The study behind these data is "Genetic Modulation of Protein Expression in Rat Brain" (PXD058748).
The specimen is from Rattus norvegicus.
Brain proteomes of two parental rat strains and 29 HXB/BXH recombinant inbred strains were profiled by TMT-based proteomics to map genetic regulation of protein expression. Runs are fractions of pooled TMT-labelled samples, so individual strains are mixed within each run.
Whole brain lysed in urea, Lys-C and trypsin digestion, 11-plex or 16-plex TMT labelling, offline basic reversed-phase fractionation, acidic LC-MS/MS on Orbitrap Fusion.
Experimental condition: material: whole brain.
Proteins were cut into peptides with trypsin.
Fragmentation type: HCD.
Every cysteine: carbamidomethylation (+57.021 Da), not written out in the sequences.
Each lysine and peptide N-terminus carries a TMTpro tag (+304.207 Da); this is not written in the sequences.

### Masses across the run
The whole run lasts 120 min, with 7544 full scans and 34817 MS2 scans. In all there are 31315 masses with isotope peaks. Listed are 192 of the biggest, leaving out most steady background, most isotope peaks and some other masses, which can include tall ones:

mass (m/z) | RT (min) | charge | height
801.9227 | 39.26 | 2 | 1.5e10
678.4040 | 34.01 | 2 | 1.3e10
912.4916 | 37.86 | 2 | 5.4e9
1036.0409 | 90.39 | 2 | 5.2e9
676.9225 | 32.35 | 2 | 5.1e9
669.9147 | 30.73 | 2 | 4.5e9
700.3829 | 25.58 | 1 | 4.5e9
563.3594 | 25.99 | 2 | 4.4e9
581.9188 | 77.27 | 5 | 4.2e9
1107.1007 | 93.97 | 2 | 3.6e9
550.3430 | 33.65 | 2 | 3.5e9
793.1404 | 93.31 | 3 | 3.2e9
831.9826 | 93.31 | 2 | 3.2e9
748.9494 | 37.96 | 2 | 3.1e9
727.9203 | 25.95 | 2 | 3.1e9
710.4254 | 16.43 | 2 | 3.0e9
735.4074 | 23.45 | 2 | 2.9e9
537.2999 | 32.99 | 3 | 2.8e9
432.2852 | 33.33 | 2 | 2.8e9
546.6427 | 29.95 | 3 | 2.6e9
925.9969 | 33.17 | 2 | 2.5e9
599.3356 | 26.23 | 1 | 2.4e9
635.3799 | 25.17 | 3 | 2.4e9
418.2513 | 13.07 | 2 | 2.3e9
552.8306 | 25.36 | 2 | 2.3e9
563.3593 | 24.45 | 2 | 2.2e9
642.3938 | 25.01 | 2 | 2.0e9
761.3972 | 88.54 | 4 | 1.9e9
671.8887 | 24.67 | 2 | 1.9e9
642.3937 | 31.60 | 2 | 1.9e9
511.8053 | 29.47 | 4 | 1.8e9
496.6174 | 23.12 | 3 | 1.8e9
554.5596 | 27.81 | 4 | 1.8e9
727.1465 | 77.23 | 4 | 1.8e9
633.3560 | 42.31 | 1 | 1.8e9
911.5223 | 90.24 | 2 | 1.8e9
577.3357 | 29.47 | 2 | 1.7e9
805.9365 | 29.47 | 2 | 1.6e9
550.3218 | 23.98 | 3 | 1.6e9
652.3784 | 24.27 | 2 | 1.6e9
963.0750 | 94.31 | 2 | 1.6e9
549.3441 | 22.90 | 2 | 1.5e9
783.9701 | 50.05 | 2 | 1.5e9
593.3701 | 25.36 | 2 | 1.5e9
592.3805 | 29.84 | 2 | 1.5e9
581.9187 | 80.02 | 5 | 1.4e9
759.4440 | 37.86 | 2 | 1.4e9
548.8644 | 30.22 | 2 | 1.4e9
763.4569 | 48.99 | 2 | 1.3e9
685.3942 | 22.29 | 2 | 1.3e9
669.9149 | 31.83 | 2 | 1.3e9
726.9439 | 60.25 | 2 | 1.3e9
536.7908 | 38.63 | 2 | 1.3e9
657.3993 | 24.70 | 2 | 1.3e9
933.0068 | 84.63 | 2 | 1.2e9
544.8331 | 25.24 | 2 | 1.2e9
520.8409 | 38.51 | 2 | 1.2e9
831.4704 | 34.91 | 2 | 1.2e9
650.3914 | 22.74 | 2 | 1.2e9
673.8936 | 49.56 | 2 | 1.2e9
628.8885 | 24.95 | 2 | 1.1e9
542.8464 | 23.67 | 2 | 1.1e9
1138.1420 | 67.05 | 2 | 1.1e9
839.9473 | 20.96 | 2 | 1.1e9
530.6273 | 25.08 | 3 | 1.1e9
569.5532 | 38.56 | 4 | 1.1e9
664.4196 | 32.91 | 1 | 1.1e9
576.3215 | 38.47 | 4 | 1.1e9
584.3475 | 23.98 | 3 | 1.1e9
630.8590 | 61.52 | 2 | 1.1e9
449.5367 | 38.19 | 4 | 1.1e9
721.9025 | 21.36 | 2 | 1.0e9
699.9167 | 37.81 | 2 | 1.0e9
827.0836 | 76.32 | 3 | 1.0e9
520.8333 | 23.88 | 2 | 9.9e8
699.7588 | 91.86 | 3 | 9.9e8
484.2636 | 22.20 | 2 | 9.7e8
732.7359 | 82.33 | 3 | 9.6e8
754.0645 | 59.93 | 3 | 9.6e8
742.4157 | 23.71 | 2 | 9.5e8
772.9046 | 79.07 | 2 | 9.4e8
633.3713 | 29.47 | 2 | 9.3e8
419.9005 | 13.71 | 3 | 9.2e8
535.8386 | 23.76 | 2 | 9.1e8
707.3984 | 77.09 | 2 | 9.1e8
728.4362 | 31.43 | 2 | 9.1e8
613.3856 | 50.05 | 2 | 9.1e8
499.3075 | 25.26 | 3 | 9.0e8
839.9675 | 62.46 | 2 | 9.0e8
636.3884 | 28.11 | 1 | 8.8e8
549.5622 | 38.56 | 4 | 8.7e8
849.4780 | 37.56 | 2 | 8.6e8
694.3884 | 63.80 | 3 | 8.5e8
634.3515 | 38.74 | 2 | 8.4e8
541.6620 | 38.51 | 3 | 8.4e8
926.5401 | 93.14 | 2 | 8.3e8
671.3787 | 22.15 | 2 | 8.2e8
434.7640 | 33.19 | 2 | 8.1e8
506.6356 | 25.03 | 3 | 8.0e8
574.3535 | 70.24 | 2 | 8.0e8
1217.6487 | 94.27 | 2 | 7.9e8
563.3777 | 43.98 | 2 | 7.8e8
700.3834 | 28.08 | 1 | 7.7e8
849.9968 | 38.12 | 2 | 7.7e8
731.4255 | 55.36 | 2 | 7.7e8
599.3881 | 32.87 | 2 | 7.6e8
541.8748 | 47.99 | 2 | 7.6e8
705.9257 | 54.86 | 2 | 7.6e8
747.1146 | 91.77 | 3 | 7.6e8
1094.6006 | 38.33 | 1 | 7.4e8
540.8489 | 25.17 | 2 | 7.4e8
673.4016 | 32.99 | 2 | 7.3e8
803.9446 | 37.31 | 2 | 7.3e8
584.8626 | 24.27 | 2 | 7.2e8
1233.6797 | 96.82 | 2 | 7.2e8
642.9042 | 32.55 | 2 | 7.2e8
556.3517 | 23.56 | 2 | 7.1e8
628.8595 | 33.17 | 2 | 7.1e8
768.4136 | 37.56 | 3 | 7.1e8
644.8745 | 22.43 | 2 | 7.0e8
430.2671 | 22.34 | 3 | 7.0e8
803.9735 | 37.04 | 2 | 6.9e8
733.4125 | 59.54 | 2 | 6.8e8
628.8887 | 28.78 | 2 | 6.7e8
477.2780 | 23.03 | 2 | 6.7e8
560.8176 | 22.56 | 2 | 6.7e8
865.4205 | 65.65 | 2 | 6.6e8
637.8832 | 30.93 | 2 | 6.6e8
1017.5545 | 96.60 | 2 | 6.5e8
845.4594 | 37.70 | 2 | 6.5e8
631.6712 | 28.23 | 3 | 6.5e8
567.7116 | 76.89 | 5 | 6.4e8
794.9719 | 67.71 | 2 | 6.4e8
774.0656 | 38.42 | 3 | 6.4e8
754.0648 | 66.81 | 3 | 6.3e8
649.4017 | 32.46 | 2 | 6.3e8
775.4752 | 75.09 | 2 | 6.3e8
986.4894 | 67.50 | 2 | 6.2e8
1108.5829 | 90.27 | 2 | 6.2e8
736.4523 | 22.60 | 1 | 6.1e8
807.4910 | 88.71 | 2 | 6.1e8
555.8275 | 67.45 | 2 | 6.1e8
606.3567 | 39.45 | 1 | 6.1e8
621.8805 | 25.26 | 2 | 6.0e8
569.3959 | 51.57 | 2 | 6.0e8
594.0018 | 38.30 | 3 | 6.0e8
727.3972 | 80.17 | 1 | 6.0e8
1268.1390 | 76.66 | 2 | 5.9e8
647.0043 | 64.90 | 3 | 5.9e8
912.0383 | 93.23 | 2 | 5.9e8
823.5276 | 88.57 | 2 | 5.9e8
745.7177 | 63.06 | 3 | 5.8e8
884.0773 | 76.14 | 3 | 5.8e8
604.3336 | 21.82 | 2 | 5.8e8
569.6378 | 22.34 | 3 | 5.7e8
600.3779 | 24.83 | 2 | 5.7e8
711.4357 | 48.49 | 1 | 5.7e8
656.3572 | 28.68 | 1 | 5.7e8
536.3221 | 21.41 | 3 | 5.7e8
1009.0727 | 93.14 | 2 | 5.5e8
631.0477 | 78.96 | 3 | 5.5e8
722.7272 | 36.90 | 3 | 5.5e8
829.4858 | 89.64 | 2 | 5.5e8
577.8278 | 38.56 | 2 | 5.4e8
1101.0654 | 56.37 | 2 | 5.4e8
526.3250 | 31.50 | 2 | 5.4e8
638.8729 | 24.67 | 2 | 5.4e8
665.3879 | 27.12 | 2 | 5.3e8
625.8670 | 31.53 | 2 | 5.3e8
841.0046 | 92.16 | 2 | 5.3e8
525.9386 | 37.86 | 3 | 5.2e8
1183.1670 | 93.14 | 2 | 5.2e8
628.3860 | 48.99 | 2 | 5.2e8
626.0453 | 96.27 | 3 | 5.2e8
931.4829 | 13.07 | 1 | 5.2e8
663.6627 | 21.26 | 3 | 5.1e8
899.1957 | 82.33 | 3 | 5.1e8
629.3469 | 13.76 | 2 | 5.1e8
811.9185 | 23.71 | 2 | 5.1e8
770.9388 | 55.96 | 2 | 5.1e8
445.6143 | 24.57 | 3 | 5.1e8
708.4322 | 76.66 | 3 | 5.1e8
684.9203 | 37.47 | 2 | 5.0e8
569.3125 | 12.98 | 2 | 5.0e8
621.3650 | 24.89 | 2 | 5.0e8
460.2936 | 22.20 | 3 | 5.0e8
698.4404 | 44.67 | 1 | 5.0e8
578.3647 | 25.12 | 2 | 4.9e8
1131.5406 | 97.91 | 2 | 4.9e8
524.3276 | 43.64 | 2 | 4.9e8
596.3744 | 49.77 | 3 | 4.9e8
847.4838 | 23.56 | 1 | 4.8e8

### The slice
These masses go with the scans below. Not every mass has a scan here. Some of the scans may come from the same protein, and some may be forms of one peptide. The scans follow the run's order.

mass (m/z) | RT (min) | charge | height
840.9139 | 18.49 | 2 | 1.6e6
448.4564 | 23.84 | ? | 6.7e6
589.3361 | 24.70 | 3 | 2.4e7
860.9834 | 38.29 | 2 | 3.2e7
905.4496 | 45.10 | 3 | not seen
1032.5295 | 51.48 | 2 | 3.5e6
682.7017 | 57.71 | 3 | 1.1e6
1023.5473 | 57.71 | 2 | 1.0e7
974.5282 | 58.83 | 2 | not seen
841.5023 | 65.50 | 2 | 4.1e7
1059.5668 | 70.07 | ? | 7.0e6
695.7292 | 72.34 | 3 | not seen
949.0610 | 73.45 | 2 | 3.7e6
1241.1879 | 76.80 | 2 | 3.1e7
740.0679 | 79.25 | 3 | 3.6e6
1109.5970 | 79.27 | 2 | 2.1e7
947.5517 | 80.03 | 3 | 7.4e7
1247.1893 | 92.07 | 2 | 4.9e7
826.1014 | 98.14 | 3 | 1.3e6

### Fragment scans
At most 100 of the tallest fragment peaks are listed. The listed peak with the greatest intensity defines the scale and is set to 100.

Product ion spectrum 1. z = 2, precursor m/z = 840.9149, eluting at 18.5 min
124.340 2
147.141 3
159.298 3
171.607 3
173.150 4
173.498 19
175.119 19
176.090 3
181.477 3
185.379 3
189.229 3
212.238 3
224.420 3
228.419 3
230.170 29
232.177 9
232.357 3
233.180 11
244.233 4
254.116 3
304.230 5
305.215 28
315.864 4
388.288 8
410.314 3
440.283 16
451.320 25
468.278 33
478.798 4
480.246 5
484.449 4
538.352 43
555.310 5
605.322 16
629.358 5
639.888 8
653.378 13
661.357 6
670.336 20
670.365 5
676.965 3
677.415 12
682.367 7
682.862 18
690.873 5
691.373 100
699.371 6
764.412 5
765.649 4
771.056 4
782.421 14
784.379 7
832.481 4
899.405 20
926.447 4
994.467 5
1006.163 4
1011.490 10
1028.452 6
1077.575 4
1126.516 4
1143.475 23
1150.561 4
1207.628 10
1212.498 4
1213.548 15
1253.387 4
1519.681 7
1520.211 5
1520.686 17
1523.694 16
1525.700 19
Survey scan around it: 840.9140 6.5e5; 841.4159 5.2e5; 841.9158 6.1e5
Annotation: 451.320: y1 +K; 538.352: y2 +S; 653.378: y3 +D; 782.421: y4 +E; 1011.490: y6 +ND; 1126.516: y7 +D; 1213.548: y8 +S; 468.278: b1 +Y; 555.310: b2 +S; 670.336: b3 +D; 784.379: b4 +N; 899.405: b5 +D; 1028.452: b6 +E; 1143.475: b7 +D; 764.412: y4-H2O; 994.467: y6-NH3; 1212.498: b8-H2O; 440.283: a1; 305.215: intact tag
Hits:
* YSDNDEDSK (confidence 0.99)
From: Lamina-associated polypeptide 2, isoform beta (Tmpo, Q62733)

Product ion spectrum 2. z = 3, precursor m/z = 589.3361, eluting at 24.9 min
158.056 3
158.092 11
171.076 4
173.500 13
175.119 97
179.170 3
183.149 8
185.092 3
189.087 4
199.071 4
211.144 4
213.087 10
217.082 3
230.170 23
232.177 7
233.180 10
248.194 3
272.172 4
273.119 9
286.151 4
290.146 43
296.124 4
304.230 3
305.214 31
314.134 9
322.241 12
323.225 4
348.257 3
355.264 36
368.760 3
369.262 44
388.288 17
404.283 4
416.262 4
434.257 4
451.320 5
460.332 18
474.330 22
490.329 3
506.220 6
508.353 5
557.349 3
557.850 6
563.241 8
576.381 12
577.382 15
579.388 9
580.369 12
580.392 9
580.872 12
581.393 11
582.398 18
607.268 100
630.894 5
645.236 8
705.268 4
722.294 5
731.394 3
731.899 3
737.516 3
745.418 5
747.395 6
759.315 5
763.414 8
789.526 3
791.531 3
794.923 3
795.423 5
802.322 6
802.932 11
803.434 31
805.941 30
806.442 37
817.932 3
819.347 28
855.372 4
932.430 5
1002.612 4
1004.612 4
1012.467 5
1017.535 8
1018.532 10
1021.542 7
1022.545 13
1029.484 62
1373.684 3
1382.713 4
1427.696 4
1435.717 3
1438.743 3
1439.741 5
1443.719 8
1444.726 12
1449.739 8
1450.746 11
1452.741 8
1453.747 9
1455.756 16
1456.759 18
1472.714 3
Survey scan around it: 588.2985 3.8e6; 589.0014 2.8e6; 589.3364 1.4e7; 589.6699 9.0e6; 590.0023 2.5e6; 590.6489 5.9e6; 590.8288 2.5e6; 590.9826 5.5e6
Annotation: 175.119: y1 +R; 290.146: y2 +D; 506.220: y4 +SE; 607.268: y5 +T; 722.294: y6 +D; 819.347: y7 +P; 932.430: y8 +L; 1029.484: y9 +P; 737.516: b1 +K; 369.262: b1++; 474.330: b3++ +PL; 580.369: b5++ +PD; 630.894: b6++ +T; 158.092: y1-NH3; 273.119: y2-NH3; 705.268: y6-NH3; 802.322: y7-NH3; 296.124: internal PDT-H2O; 314.134: internal PDT; 645.236: internal PDTSED; 305.214: intact tag; 580.872: b5++ isotope
Hits:
* KPLPDTSEDR (confidence 0.99)
From: Striatin (Strn, P70483)

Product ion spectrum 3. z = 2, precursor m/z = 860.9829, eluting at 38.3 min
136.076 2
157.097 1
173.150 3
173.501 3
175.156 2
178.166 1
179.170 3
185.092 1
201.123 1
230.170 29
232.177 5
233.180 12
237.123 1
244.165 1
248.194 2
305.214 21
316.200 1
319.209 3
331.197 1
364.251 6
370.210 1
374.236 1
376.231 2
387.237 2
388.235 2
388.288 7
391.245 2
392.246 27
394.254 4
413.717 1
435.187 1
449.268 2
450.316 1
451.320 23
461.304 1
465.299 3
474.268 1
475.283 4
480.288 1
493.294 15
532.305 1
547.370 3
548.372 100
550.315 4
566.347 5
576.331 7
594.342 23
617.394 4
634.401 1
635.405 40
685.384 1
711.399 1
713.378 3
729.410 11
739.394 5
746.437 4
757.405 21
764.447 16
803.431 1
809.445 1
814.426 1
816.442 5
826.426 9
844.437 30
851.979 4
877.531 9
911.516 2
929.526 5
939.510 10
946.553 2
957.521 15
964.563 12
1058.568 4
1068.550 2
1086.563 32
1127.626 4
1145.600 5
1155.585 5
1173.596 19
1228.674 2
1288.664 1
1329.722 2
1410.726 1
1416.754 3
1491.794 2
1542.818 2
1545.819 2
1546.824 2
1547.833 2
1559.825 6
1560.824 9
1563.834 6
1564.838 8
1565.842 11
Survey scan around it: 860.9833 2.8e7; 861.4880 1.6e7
Annotation: 451.320: y1 +K; 548.372: y2 +P; 635.405: y3 +S; 764.447: y4 +E; 877.531: y5 +L; 964.563: y6 +S; 1127.626: y7 +Y; 1228.674: y8 +T; 1329.722: y9 +T; 392.246: b1 +S; 493.294: b2 +T; 594.342: b3 +T; 757.405: b4 +Y; 844.437: b5 +S; 957.521: b6 +L; 1086.563: b7 +E; 1173.596: b8 +S; 617.394: y3-H2O; 746.437: y4-H2O; 946.553: y6-H2O; 474.268: y6-NH3++; 475.283: b2-H2O; 576.331: b3-H2O; 739.394: b4-H2O; 826.426: b5-H2O; 939.510: b6-H2O; 1068.550: b7-H2O; 1155.585: b8-H2O; 364.251: a1; 465.299: a2; 566.347: a3; 729.410: a4; 816.442: a5; 929.526: a6; 1058.568: a7; 1145.600: a8; 851.979: parent-H2O++; 157.097: internal SP-CO; 185.092: internal SP; 201.123: internal SL; 136.076: Y immonium; 305.214: intact tag
Hits:
* STTYSLESPK (confidence 0.99)
From: Sister chromatid cohesion protein PDS5 homolog B (Pds5b, Q6TRW4)

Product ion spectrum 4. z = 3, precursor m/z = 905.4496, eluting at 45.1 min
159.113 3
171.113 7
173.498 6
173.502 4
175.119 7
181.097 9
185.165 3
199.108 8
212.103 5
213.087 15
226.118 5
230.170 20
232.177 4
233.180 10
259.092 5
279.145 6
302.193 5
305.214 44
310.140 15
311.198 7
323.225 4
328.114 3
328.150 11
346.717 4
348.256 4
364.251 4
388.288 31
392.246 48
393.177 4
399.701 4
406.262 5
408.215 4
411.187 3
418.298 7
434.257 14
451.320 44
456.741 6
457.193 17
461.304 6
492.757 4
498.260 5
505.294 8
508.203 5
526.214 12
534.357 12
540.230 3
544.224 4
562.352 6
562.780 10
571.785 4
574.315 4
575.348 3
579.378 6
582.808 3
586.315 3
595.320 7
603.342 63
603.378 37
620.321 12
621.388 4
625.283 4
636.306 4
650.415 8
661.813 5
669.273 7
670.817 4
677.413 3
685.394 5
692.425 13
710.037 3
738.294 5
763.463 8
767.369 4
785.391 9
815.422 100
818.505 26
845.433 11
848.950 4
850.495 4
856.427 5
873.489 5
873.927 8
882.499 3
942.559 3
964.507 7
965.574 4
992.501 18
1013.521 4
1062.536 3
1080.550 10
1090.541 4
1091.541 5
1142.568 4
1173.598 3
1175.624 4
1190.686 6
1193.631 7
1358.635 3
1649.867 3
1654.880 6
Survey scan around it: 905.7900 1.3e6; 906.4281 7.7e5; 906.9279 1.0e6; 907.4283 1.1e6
Annotation: 451.320: y1 +K; 685.394: y3 +SM(ox); 392.246: b1 +S; 603.342: b3 +PN; 815.422: b5 +PD; 1013.521: b7 +PT; 1142.568: b8 +E; 1358.635: b10 +ES; 534.357: y2-CH4SO; 621.388: y3-CH4SO; 692.425: y4-CH4SO; 763.463: y5-CH4SO; 850.495: y6-CH4SO; 1080.550: y8-CH4SO; 1193.631: y9-CH4SO; 586.315: b3-NH3; 364.251: a1; 461.304: a2; 575.348: a3; 310.140: internal PDP; 328.150: internal PTE; 411.187: internal PDPT; 457.193: internal PTEE; 540.230: internal PDPTE; 544.224: internal PTEES; 669.273: internal PDPTEE; 305.214: intact tag
Hits:
* SPNPDPTEESVLDDSAASM(ox)K (confidence 0.90)
From: Aftiphilin (Aftph, A0A8I5ZX25)

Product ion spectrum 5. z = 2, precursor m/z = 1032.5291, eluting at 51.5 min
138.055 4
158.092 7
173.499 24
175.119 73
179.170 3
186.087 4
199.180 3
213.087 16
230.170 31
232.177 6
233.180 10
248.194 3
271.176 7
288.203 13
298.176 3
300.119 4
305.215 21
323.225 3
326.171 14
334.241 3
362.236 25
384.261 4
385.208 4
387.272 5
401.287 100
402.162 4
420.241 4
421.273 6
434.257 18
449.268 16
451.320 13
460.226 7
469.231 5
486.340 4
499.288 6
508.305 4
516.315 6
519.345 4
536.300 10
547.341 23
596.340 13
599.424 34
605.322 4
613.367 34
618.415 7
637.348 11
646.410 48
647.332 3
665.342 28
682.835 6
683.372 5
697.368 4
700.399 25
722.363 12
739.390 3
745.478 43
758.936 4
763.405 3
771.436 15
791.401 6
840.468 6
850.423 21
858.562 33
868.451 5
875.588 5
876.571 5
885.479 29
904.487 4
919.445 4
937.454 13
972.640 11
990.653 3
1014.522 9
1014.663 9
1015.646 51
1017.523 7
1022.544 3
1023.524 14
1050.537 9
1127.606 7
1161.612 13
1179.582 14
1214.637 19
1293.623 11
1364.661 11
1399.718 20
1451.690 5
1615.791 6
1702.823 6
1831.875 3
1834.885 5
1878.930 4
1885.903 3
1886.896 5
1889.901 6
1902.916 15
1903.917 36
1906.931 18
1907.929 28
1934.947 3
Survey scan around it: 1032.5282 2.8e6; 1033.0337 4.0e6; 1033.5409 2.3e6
Annotation: 175.119: y1 +R; 288.203: y2 +L; 401.287: y3 +I; 516.315: y4 +D; 613.367: y5 +P; 700.399: y6 +S; 771.436: y7 +A; 885.479: y8 +N; 1014.522: y9 +E; 1127.606: y10 +L; 1214.637: y11 +S; 1399.718: y13 +GQ; 1615.791: y15 +SE; 1702.823: y16 +S; 362.236: b1 +G; 449.268: b2 +S; 536.300: b3 +S; 665.342: b4 +E; 722.363: b5 +G; 850.423: b6 +Q; 937.454: b7 +S; 1050.537: b8 +L; 1179.582: b9 +E; 1293.623: b10 +N; 1364.661: b11 +A; 1451.690: b12 +S; 158.092: y1-NH3; 271.176: y2-NH3; 384.261: y3-NH3; 499.288: y4-NH3; 596.340: y5-NH3; 683.372: y6-NH3; 868.451: y8-NH3; 647.332: b4-H2O; 919.445: b7-H2O; 334.241: a1; 421.273: a2; 508.305: a3; 637.348: a4; 1022.544: a8; 1023.524: parent-H2O++; 186.087: internal GQ; 213.087: internal PD; 300.119: internal SPD; 326.171: internal PDI; 402.162: internal SEGQ; 305.215: intact tag
Hits:
* GSSEGQSLENASPDILR (confidence 0.99)
From: Remodeling and spacing factor 1 (Rsf1, D3ZGQ8)

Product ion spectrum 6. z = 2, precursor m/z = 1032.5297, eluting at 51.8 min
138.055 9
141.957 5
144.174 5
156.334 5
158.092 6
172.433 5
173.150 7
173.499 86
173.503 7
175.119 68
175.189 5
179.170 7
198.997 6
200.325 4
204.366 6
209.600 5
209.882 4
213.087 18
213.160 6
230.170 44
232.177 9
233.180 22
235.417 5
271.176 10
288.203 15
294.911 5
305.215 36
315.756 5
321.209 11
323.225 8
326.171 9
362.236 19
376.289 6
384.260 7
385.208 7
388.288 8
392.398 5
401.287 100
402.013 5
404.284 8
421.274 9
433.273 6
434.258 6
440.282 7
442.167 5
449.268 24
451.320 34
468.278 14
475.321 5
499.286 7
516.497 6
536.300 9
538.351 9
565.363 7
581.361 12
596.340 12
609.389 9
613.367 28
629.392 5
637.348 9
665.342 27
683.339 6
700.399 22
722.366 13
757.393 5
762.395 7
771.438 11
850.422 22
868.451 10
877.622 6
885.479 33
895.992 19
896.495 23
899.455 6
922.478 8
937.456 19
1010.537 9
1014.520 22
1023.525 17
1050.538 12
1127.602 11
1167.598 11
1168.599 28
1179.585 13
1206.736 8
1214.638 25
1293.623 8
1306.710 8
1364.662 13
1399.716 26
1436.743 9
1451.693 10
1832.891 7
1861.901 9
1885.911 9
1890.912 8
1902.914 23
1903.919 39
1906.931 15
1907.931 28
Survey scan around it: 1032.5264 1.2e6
The same precursor as scan 5 and at about the same time. Recurring here: scan 5's y5, y6, y7, y8, y9, y10, y11 and y13.
Annotation: 175.119: y1 +R; 288.203: y2 +L; 401.287: y3 +I; 613.367: y5 +PD; 700.399: y6 +S; 771.438: y7 +A; 885.479: y8 +N; 1014.520: y9 +E; 1127.602: y10 +L; 1214.638: y11 +S; 1399.716: y13 +GQ; 362.236: b1 +G; 449.268: b2 +S; 536.300: b3 +S; 665.342: b4 +E; 722.366: b5 +G; 850.422: b6 +Q; 937.456: b7 +S; 1050.538: b8 +L; 1179.585: b9 +E; 1293.623: b10 +N; 1364.662: b11 +A; 1451.693: b12 +S; 158.092: y1-NH3; 271.176: y2-NH3; 384.260: y3-NH3; 499.286: y4-NH3; 596.340: y5-NH3; 868.451: y8-NH3; 421.274: a2; 637.348: a4; 1023.525: parent-H2O++; 213.087: internal PD; 326.171: internal PDI; 305.215: intact tag
Hits:
* GSSEGQSLENASPDILR (confidence 0.99)
From: Remodeling and spacing factor 1 (Rsf1, D3ZGQ8)

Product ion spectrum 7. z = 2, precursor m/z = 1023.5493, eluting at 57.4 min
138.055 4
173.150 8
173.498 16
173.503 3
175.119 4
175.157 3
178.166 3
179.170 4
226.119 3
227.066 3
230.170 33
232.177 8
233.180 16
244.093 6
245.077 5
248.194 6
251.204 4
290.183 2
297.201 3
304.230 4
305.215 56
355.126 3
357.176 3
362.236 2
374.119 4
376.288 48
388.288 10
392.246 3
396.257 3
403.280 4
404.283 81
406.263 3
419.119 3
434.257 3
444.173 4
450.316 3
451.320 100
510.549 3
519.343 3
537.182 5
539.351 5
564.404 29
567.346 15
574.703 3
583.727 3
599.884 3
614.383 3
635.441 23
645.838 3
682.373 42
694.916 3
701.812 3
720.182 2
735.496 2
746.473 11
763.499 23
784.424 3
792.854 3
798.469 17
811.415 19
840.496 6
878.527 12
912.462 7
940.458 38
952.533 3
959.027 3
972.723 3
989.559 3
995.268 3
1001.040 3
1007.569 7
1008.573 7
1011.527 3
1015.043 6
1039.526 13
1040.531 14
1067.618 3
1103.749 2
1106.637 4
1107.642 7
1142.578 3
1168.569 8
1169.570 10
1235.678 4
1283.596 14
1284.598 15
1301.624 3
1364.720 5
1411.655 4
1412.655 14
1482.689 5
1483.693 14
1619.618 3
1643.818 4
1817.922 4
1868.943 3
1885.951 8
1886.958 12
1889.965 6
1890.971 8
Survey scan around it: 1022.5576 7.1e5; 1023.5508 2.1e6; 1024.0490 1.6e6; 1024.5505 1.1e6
Annotation: 451.320: y1 +K; 564.404: y2 +L; 635.441: y3 +A; 763.499: y4 +Q; 878.527: y5 +D; 1007.569: y6 +E; 1106.637: y7 +V; 1235.678: y8 +E; 1364.720: y9 +E; 404.283: b1 +V; 567.346: b2 +Y; 682.373: b3 +D; 811.415: b4 +E; 940.458: b5 +E; 1039.526: b6 +V; 1168.569: b7 +E; 1283.596: b8 +D; 1411.655: b9 +Q; 1482.689: b10 +A; 746.473: y4-NH3; 989.559: y6-H2O; 376.288: a1; 539.351: a2; 912.462: a5; 1011.527: a6; 1015.043: parent-NH3++; 227.066: internal DE-H2O; 244.093: internal DQ; 245.077: internal DE; 374.119: internal DEE; 444.173: internal EDQA; 537.182: internal YDEE; 305.215: intact tag; 1008.573: y6 isotope; 1040.531: b6 isotope; 1169.570: b7 isotope; 1284.598: b8 isotope
Hits:
* VYDEEVEDQALK (confidence 0.99)
From: WASH complex subunit 2 (Washc2, Q80X08)

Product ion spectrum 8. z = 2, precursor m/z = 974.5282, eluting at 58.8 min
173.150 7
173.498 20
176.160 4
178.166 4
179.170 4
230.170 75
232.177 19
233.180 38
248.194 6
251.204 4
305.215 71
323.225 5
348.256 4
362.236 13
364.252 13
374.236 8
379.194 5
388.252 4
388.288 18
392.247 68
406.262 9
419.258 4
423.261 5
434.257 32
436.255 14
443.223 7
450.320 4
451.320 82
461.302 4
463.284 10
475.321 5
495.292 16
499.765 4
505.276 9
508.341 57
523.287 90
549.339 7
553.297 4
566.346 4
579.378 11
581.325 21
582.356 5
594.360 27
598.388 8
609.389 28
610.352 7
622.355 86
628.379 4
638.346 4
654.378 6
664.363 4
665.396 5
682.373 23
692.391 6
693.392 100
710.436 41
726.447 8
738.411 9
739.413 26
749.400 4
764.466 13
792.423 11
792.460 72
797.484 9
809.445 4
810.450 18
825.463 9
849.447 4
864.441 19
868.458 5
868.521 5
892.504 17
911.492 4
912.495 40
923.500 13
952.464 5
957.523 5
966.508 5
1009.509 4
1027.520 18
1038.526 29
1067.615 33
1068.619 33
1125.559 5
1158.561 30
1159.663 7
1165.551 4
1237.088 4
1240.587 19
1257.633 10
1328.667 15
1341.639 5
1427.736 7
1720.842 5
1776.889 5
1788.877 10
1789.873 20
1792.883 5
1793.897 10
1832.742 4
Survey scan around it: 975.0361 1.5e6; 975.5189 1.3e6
Annotation: 451.320: y1 +K; 508.341: y2 +G; 609.389: y3 +T; 710.436: y4 +T; 825.463: y5 +D; 912.495: y6 +S; 1027.520: y7 +D; 1158.561: y8 +M; 1257.633: y9 +V; 392.247: b1 +S; 1009.509: y7-H2O; 364.252: a1; 305.215: intact tag
Hits:
* SIVSVMDSDTTGK (confidence 0.99)
From: RCG44332 (Capns2, A6KD57)

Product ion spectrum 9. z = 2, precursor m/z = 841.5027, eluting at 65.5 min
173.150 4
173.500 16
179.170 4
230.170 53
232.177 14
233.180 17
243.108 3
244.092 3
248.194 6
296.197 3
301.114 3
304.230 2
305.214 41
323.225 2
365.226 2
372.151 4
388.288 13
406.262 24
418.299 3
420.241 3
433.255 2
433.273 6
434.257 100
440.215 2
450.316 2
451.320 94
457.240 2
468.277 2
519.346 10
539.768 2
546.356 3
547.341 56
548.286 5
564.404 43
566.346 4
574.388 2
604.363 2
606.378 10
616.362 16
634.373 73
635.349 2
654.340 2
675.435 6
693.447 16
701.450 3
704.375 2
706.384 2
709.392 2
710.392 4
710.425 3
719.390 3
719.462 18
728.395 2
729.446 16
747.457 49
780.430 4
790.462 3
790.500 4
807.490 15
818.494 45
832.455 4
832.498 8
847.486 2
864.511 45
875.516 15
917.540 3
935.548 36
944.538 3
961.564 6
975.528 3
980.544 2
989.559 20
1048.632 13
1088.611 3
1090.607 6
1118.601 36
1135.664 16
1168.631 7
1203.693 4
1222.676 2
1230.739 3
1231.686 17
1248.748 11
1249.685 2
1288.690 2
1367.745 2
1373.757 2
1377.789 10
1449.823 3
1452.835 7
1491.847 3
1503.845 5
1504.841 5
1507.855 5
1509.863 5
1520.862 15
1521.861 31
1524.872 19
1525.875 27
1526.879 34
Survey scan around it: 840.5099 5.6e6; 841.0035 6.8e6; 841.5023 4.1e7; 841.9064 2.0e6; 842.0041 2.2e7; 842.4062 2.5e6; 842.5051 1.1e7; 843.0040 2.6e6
Annotation: 451.320: y1 +K; 564.404: y2 +L; 693.447: y3 +E; 807.490: y4 +N; 864.511: y5 +G; 935.548: y6 +A; 468.277: y6++; 1048.632: y7 +L; 1135.664: y8 +S; 1248.748: y9 +L; 434.257: b1 +E; 547.341: b2 +L; 634.373: b3 +S; 747.457: b4 +L; 818.494: b5 +A; 875.516: b6 +G; 989.559: b7 +N; 1118.601: b8 +E; 1231.686: b9 +L; 675.435: y3-H2O; 790.462: y4-NH3; 847.486: y5-NH3; 917.540: y6-H2O; 1230.739: y9-H2O; 616.362: b3-H2O; 729.446: b4-H2O; 406.262: a1; 519.346: a2; 606.378: a3; 719.462: a4; 790.500: a5; 961.564: a7; 1090.607: a8; 1203.693: a9; 832.498: parent-H2O++; 243.108: internal AGN; 244.092: internal NE; 301.114: internal GNE; 372.151: internal AGNE; 305.214: intact tag
Hits:
* ELSLAGNELK (confidence 0.99)
From: Ribonuclease inhibitor (Rnh1, P29315)

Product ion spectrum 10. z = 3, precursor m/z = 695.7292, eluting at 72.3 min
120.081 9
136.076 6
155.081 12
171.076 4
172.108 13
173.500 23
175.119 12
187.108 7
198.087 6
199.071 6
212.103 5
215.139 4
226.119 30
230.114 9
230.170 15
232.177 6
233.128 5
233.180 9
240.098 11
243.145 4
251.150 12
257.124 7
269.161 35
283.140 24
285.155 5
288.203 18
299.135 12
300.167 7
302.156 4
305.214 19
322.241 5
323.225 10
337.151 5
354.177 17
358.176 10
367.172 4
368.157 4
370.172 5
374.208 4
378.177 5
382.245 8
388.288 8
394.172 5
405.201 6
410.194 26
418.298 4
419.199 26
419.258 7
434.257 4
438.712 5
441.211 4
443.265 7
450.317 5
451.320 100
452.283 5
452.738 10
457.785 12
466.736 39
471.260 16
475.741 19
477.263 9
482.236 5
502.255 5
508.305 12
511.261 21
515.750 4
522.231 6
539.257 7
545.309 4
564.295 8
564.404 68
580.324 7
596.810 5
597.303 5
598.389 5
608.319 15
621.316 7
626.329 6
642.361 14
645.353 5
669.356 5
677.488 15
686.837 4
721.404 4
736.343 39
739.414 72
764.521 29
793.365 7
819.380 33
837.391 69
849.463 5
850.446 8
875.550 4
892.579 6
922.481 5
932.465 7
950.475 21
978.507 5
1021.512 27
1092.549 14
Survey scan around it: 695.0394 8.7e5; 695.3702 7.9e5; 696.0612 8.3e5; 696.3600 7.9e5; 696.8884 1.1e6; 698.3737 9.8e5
Annotation: 451.320: y1 +K; 564.404: y2 +L; 677.488: y3 +L; 764.521: y4 +S; 892.579: y5 +Q; 477.263: b2 +GD; 564.295: b3 +S; 621.316: b4 +G; 736.343: b5 +D; 837.391: b6 +T; 950.475: b7 +L; 1021.512: b8 +A; 1092.549: b9 +A; 875.550: y5-NH3; 819.380: b6-H2O; 932.465: b7-H2O; 922.481: a7; 305.214: intact tag
Hits:
* GDSGDTLAATQSLLK (confidence 0.99)
From: Spectrin alpha chain, erythrocytic 1 (Spta1, D4A678)

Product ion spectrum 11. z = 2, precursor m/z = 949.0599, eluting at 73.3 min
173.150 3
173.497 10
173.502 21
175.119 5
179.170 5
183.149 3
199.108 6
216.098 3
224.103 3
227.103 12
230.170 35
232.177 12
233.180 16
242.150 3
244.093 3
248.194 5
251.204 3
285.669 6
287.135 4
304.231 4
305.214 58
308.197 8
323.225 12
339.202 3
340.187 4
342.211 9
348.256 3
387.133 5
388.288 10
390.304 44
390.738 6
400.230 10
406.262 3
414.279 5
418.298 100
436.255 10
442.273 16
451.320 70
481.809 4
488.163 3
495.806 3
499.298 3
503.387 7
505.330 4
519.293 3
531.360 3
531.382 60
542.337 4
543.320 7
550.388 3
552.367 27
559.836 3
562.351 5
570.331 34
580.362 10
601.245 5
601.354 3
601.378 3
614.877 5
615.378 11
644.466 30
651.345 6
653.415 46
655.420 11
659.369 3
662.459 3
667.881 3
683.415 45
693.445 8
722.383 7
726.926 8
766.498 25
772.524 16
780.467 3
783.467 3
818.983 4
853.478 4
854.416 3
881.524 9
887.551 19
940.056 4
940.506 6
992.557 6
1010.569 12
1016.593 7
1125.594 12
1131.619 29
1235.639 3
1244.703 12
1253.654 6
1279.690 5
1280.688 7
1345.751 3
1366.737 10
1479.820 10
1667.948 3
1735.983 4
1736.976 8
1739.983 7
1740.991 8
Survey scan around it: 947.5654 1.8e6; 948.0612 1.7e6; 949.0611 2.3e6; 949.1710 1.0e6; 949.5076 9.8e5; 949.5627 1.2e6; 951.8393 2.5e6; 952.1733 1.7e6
Annotation: 451.320: y1 +K; 552.367: y2 +T; 653.415: y3 +T; 766.498: y4 +I; 881.524: y5 +D; 1010.569: y6 +E; 1125.594: y7 +D; 1253.654: y8 +Q; 1366.737: y9 +L; 1479.820: y10 +I; 418.298: b1 +I; 531.382: b2 +I; 644.466: b3 +L; 772.524: b4 +Q; 887.551: b5 +D; 1016.593: b6 +E; 1131.619: b7 +D; 1244.703: b8 +I; 1345.751: b9 +T; 992.557: y6-H2O; 1235.639: y8-H2O; 390.304: a1; 503.387: a2; 940.056: parent-H2O++; 216.098: internal QD-CO; 242.150: internal LQ; 244.093: internal QD; 488.163: internal QDED; 305.214: intact tag
Hits:
* IILQDEDITTK (confidence 0.99)
From: Plexin-A3 (Plxna3, D3ZPX4)
Probably co-isolated: HQLPPLQTNACPELSCLEK (3+), giving 570.331: b2; 580.362: y2; 683.415: b3; 693.445: y3; 780.467: b4; 853.478: y4; 940.506: y5; 1279.690: y8

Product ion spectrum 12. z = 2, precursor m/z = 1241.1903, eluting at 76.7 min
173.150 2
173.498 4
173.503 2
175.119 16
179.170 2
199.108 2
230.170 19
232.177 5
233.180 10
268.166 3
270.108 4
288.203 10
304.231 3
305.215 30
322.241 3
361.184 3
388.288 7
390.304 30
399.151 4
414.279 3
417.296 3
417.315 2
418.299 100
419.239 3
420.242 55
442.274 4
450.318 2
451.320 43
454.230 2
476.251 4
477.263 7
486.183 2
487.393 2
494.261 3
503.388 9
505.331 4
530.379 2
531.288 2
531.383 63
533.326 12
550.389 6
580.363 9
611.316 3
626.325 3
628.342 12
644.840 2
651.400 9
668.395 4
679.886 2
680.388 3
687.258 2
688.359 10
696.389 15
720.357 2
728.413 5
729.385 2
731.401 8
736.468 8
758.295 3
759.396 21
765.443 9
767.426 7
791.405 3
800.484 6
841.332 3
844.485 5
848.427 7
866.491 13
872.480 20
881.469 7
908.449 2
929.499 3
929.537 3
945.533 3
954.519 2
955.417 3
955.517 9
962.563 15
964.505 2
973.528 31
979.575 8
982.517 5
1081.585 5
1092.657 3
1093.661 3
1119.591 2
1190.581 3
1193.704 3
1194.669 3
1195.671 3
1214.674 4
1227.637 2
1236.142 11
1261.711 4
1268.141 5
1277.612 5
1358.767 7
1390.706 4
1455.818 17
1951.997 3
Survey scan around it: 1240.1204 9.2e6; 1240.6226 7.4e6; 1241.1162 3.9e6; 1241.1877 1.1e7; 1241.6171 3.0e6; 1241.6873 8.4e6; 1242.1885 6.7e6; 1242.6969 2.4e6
Annotation: 451.320: y1 +K; 580.363: y2 +E; 651.400: y3 +A; 765.443: y4 +N; 866.491: y5 +T; 979.575: y6 +L; 1092.657: y7 +L; 1193.704: y8 +T; 418.299: b1 +I; 531.383: b2 +I; 800.484: b5 +PGD; 390.304: a1; 503.388: a2; 268.166: internal IPG; 270.108: internal PGD; 399.151: internal PGDE; 486.183: internal PGDES; 305.215: intact tag; 1093.661: y7 isotope
Hits:
* IIPGDESSNATLLTNAEK (confidence 0.99)
From: RCG56244, isoform CRA_a (rCG_56244, A6IBD5)

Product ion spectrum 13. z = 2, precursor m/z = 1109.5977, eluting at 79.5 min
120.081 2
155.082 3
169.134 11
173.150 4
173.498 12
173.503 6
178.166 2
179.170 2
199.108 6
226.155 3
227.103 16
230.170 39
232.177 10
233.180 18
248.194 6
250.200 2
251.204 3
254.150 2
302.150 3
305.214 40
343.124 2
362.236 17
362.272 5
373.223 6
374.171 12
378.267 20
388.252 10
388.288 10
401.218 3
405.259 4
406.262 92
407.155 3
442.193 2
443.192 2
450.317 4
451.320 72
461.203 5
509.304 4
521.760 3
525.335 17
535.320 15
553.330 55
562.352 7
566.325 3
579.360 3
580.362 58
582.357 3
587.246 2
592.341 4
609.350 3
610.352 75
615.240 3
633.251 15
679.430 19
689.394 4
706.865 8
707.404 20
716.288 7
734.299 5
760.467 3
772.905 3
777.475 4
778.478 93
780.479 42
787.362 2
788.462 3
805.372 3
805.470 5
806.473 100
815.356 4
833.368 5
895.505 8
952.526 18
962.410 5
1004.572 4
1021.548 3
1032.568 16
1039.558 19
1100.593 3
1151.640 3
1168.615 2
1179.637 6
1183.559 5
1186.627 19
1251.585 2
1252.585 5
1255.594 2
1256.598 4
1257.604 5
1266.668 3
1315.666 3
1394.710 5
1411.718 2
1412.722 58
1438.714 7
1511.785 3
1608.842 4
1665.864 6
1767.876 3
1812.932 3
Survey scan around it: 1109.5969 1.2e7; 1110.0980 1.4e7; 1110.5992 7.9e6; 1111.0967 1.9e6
Annotation: 451.320: y1 +K; 580.362: y2 +E; 679.430: y3 +V; 780.479: y4 +T; 895.505: y5 +D; 952.526: y6 +G; 1039.558: y7 +S; 1186.627: y8 +F; 1315.666: y9 +E; 1412.722: y10 +P; 706.865: y10++; 1511.785: y11 +V; 1608.842: y12 +P; 1665.864: y13 +G; 1812.932: y14 +F; 406.262: b1 +T; 553.330: b2 +F; 610.352: b3 +G; 707.404: b4 +P; 806.473: b5 +V; 1032.568: b7 +PE; 1179.637: b8 +F; 1266.668: b9 +S; 1438.714: b11 +GD; 1767.876: b14 +TVE; 562.352: y2-H2O; 1021.548: y7-H2O; 1168.615: y8-H2O; 1394.710: y10-H2O; 535.320: b2-H2O; 592.341: b3-H2O; 689.394: b4-H2O; 788.462: b5-H2O; 378.267: a1; 525.335: a2; 582.357: a3; 778.478: a5; 1004.572: a7; 1151.640: a8; 1100.593: parent-H2O++; 155.082: internal GP; 199.108: internal PE-CO; 227.103: internal PE; 254.150: internal GPV; 302.150: internal FGP; 374.171: internal PEF; 401.218: internal FGPV; 407.155: internal FSGD; 461.203: internal PEFS; 633.251: internal PEFSGD; 120.081: F immonium; 305.214: intact tag
Hits:
* TFGPVPEFSGDTVEK (confidence 0.99)
From: Lambda-crystallin homolog (Cryl1, Q811X6)

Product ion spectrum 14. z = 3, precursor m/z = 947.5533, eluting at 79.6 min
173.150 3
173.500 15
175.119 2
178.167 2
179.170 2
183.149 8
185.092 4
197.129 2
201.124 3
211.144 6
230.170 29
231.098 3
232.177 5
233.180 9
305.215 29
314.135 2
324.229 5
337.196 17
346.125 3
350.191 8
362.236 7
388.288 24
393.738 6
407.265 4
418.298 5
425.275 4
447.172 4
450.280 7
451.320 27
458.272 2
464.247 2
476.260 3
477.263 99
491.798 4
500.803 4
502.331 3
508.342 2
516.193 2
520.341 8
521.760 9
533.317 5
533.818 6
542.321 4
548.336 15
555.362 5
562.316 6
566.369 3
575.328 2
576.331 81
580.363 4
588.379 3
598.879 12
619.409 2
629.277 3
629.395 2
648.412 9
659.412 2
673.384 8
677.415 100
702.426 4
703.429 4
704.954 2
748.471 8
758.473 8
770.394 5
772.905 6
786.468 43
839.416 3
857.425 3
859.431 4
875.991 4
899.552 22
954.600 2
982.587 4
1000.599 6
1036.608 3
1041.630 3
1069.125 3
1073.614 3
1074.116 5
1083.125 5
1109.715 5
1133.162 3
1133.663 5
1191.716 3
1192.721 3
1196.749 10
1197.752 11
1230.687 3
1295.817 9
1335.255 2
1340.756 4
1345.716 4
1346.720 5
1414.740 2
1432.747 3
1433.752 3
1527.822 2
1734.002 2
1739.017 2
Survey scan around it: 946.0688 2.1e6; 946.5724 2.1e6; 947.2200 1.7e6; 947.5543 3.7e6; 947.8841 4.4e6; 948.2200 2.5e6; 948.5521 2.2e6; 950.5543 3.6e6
Annotation: 451.320: y1 +K; 580.363: y2 +E; 677.415: y3 +P; 1109.715: y4 +K; 555.362: y4++; 1196.749: y5 +S; 598.879: y5++; 1295.817: y6 +V; 648.412: y6++; 704.954: y7++ +I; 748.471: y8++ +S; 1133.162: y15++; 362.236: b1 +G; 477.263: b2 +D; 576.331: b3 +V; 673.384: b4 +P; 786.468: b5 +I; 899.552: b6 +L; 1000.599: b7 +T; 1230.687: b9 +TE; 1345.716: b10 +D; 1432.747: b11 +S; 982.587: b7-H2O; 1414.740: b11-H2O; 1527.822: b12-H2O; 1073.614: b15-H2O++; 1074.116: b15-NH3++; 548.336: a3; 758.473: a5; 183.149: internal PI-CO; 197.129: internal VP; 201.124: internal SI; 211.144: internal PI; 231.098: internal TE; 324.229: internal PIL; 346.125: internal TED; 425.275: internal PILT; 447.172: internal TTED; 502.331: internal SK-H2O; 520.341: internal SK; 619.409: internal VSK; 305.215: intact tag; 1133.663: y15++ isotope; 1197.752: y5 isotope; 1346.720: b10 isotope; 1433.752: b11 isotope
Hits:
* GDVPILTTEDSIVSKPEK (confidence 0.99)
From: Metaxin (Mtx3, A0ABK0LPS2)

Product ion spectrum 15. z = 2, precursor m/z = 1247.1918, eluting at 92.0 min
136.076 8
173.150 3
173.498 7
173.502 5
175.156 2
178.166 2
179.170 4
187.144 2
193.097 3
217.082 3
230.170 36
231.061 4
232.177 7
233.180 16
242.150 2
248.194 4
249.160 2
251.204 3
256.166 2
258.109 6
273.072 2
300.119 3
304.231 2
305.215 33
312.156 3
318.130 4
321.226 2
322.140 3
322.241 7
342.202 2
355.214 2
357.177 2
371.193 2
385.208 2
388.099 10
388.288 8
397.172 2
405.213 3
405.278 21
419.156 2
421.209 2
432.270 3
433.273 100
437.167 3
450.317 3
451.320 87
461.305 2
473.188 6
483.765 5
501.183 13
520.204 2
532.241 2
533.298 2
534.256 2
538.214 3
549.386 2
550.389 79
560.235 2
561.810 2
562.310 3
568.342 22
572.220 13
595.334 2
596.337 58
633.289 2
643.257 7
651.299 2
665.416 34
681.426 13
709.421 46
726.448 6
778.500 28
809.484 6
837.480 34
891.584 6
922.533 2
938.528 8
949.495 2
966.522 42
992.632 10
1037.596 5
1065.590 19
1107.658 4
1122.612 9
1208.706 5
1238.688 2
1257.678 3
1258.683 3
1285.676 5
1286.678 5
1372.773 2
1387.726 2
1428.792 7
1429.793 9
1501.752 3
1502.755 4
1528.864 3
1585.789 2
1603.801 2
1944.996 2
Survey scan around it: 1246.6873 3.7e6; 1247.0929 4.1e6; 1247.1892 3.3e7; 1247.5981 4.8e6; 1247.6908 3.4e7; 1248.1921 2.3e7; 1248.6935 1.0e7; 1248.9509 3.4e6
Annotation: 451.320: y1 +K; 550.389: y2 +V; 665.416: y3 +D; 778.500: y4 +L; 891.584: y5 +I; 992.632: y6 +T; 1107.658: y7 +D; 1208.706: y8 +T; 1428.792: y10 +GY; 433.273: b1 +Q; 596.337: b2 +Y; 709.421: b3 +L; 837.480: b4 +Q; 966.522: b5 +E; 1065.590: b6 +V; 1122.612: b7 +G; 1285.676: b8 +Y; 1501.752: b10 +TD; 949.495: b5-NH3; 405.278: a1; 568.342: a2; 681.426: a3; 809.484: a4; 938.528: a5; 1037.596: a6; 1257.678: a8; 1238.688: parent-NH3++; 217.082: internal TD; 242.150: internal LQ; 258.109: internal QE; 300.119: internal TDT-H2O; 318.130: internal TDT; 322.140: internal GYT; 342.202: internal ILD; 357.177: internal QEV; 371.193: internal LQE; 405.213: internal YLQ; 421.209: internal VGYT; 437.167: internal GYTD; 534.256: internal YLQE; 136.076: Y immonium; 305.215: intact tag; 1258.683: a8 isotope; 1286.678: b8 isotope; 1429.793: y10 isotope; 1502.755: b10 isotope
Hits:
* QYLQEVGYTDTILDVK (confidence 0.99)
From: Striatin (Strn, P70483)

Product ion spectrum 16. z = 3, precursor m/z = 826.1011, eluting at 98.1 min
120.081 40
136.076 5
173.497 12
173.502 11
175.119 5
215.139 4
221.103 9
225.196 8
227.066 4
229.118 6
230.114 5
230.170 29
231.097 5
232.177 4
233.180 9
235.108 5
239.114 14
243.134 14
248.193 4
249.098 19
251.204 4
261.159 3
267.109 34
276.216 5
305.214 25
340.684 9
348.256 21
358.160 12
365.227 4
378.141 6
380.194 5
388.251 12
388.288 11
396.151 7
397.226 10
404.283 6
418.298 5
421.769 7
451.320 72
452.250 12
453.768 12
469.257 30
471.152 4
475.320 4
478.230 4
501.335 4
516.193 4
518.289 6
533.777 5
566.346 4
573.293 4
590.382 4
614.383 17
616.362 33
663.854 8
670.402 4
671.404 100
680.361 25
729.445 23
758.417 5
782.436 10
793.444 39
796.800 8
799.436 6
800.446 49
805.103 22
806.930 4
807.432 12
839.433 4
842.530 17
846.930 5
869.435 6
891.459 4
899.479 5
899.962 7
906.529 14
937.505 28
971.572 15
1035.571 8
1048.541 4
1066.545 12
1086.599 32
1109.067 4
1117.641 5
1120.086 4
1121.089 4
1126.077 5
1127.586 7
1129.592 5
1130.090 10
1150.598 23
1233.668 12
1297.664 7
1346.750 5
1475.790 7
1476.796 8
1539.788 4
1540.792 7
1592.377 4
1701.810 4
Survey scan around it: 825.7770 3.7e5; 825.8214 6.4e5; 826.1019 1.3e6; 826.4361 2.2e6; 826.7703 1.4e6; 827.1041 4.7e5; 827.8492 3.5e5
Annotation: 451.320: y1 +K; 614.383: y2 +Y; 671.404: y3 +G; 800.446: y4 +E; 937.505: y5 +H; 469.257: y5++; 1066.545: y6 +E; 533.777: y6++; 663.854: y8++ +FL; 452.250: b1 +M(ox); 680.361: b3 +LD; 793.444: b4 +L; 906.529: b5 +L; 1035.571: b6 +E; 1150.598: b7 +D; 1297.664: b8 +F; 1539.788: b10 +LE; 782.436: y4-H2O; 1048.541: y6-H2O; 501.335: b2-CH4SO; 616.362: b3-CH4SO; 729.445: b4-CH4SO; 842.530: b5-CH4SO; 971.572: b6-CH4SO; 1086.599: b7-CH4SO; 1233.668: b8-CH4SO; 1346.750: b9-CH4SO; 1475.790: b10-CH4SO; 215.139: internal LE-CO; 229.118: internal LD; 239.114: internal EH-CO; 243.134: internal LE; 249.098: internal EH-H2O; 261.159: internal FL; 267.109: internal EH; 358.160: internal LED; 378.141: internal EHE-H2O; 380.194: internal LEH; 396.151: internal EHE; 120.081: F immonium; 136.076: Y immonium; 305.214: intact tag; 1476.796: b10-CH4SO isotope; 1540.792: b10 isotope
Hits:
* M(ox)LDLLEDFLEHEGYK (confidence 0.99)
From: Chromodomain-helicase-DNA-binding protein 4 (Chd4, E9PU01)

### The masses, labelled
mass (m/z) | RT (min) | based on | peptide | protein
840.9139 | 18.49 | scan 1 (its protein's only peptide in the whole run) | YSDNDEDSK | Tmpo (rests on one peptide)
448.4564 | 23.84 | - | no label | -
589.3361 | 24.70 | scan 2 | KPLPDTSEDR | Strn
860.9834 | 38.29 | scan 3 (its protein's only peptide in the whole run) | STTYSLESPK | Pds5b (rests on one peptide)
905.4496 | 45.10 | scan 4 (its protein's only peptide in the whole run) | SPNPDPTEESVLDDSAASM(ox)K | Aftph (rests on one peptide)
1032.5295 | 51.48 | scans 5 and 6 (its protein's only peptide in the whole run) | GSSEGQSLENASPDILR | Rsf1 (rests on one peptide)
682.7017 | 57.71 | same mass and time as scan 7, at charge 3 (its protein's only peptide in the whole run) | VYDEEVEDQALK | Washc2 (rests on one peptide)
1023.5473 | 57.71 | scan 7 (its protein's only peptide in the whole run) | VYDEEVEDQALK | Washc2 (rests on one peptide)
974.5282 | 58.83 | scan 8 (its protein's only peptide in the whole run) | SIVSVMDSDTTGK | Capns2 (rests on one peptide)
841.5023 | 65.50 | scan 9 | ELSLAGNELK | Rnh1
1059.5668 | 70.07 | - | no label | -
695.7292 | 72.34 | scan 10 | GDSGDTLAATQSLLK | Spta1
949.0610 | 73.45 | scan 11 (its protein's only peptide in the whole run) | IILQDEDITTK | Plxna3 (rests on one peptide)
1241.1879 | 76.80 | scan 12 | IIPGDESSNATLLTNAEK | RCG56244, isoform CRA_a (A6IBD5)
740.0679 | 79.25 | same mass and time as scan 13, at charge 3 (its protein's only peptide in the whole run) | TFGPVPEFSGDTVEK | Cryl1 (rests on one peptide)
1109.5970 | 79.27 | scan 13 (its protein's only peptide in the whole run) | TFGPVPEFSGDTVEK | Cryl1 (rests on one peptide)
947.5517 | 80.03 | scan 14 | GDVPILTTEDSIVSKPEK | Mtx3
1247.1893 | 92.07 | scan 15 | QYLQEVGYTDTILDVK | Strn
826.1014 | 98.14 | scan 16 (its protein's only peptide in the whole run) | M(ox)LDLLEDFLEHEGYK | Chd4 (rests on one peptide)

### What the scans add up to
- Scans 2 and 15: 2 peptides of Striatin (Strn, P70483). These scans cover residues 164-179 and 270-279 of its 780 residues.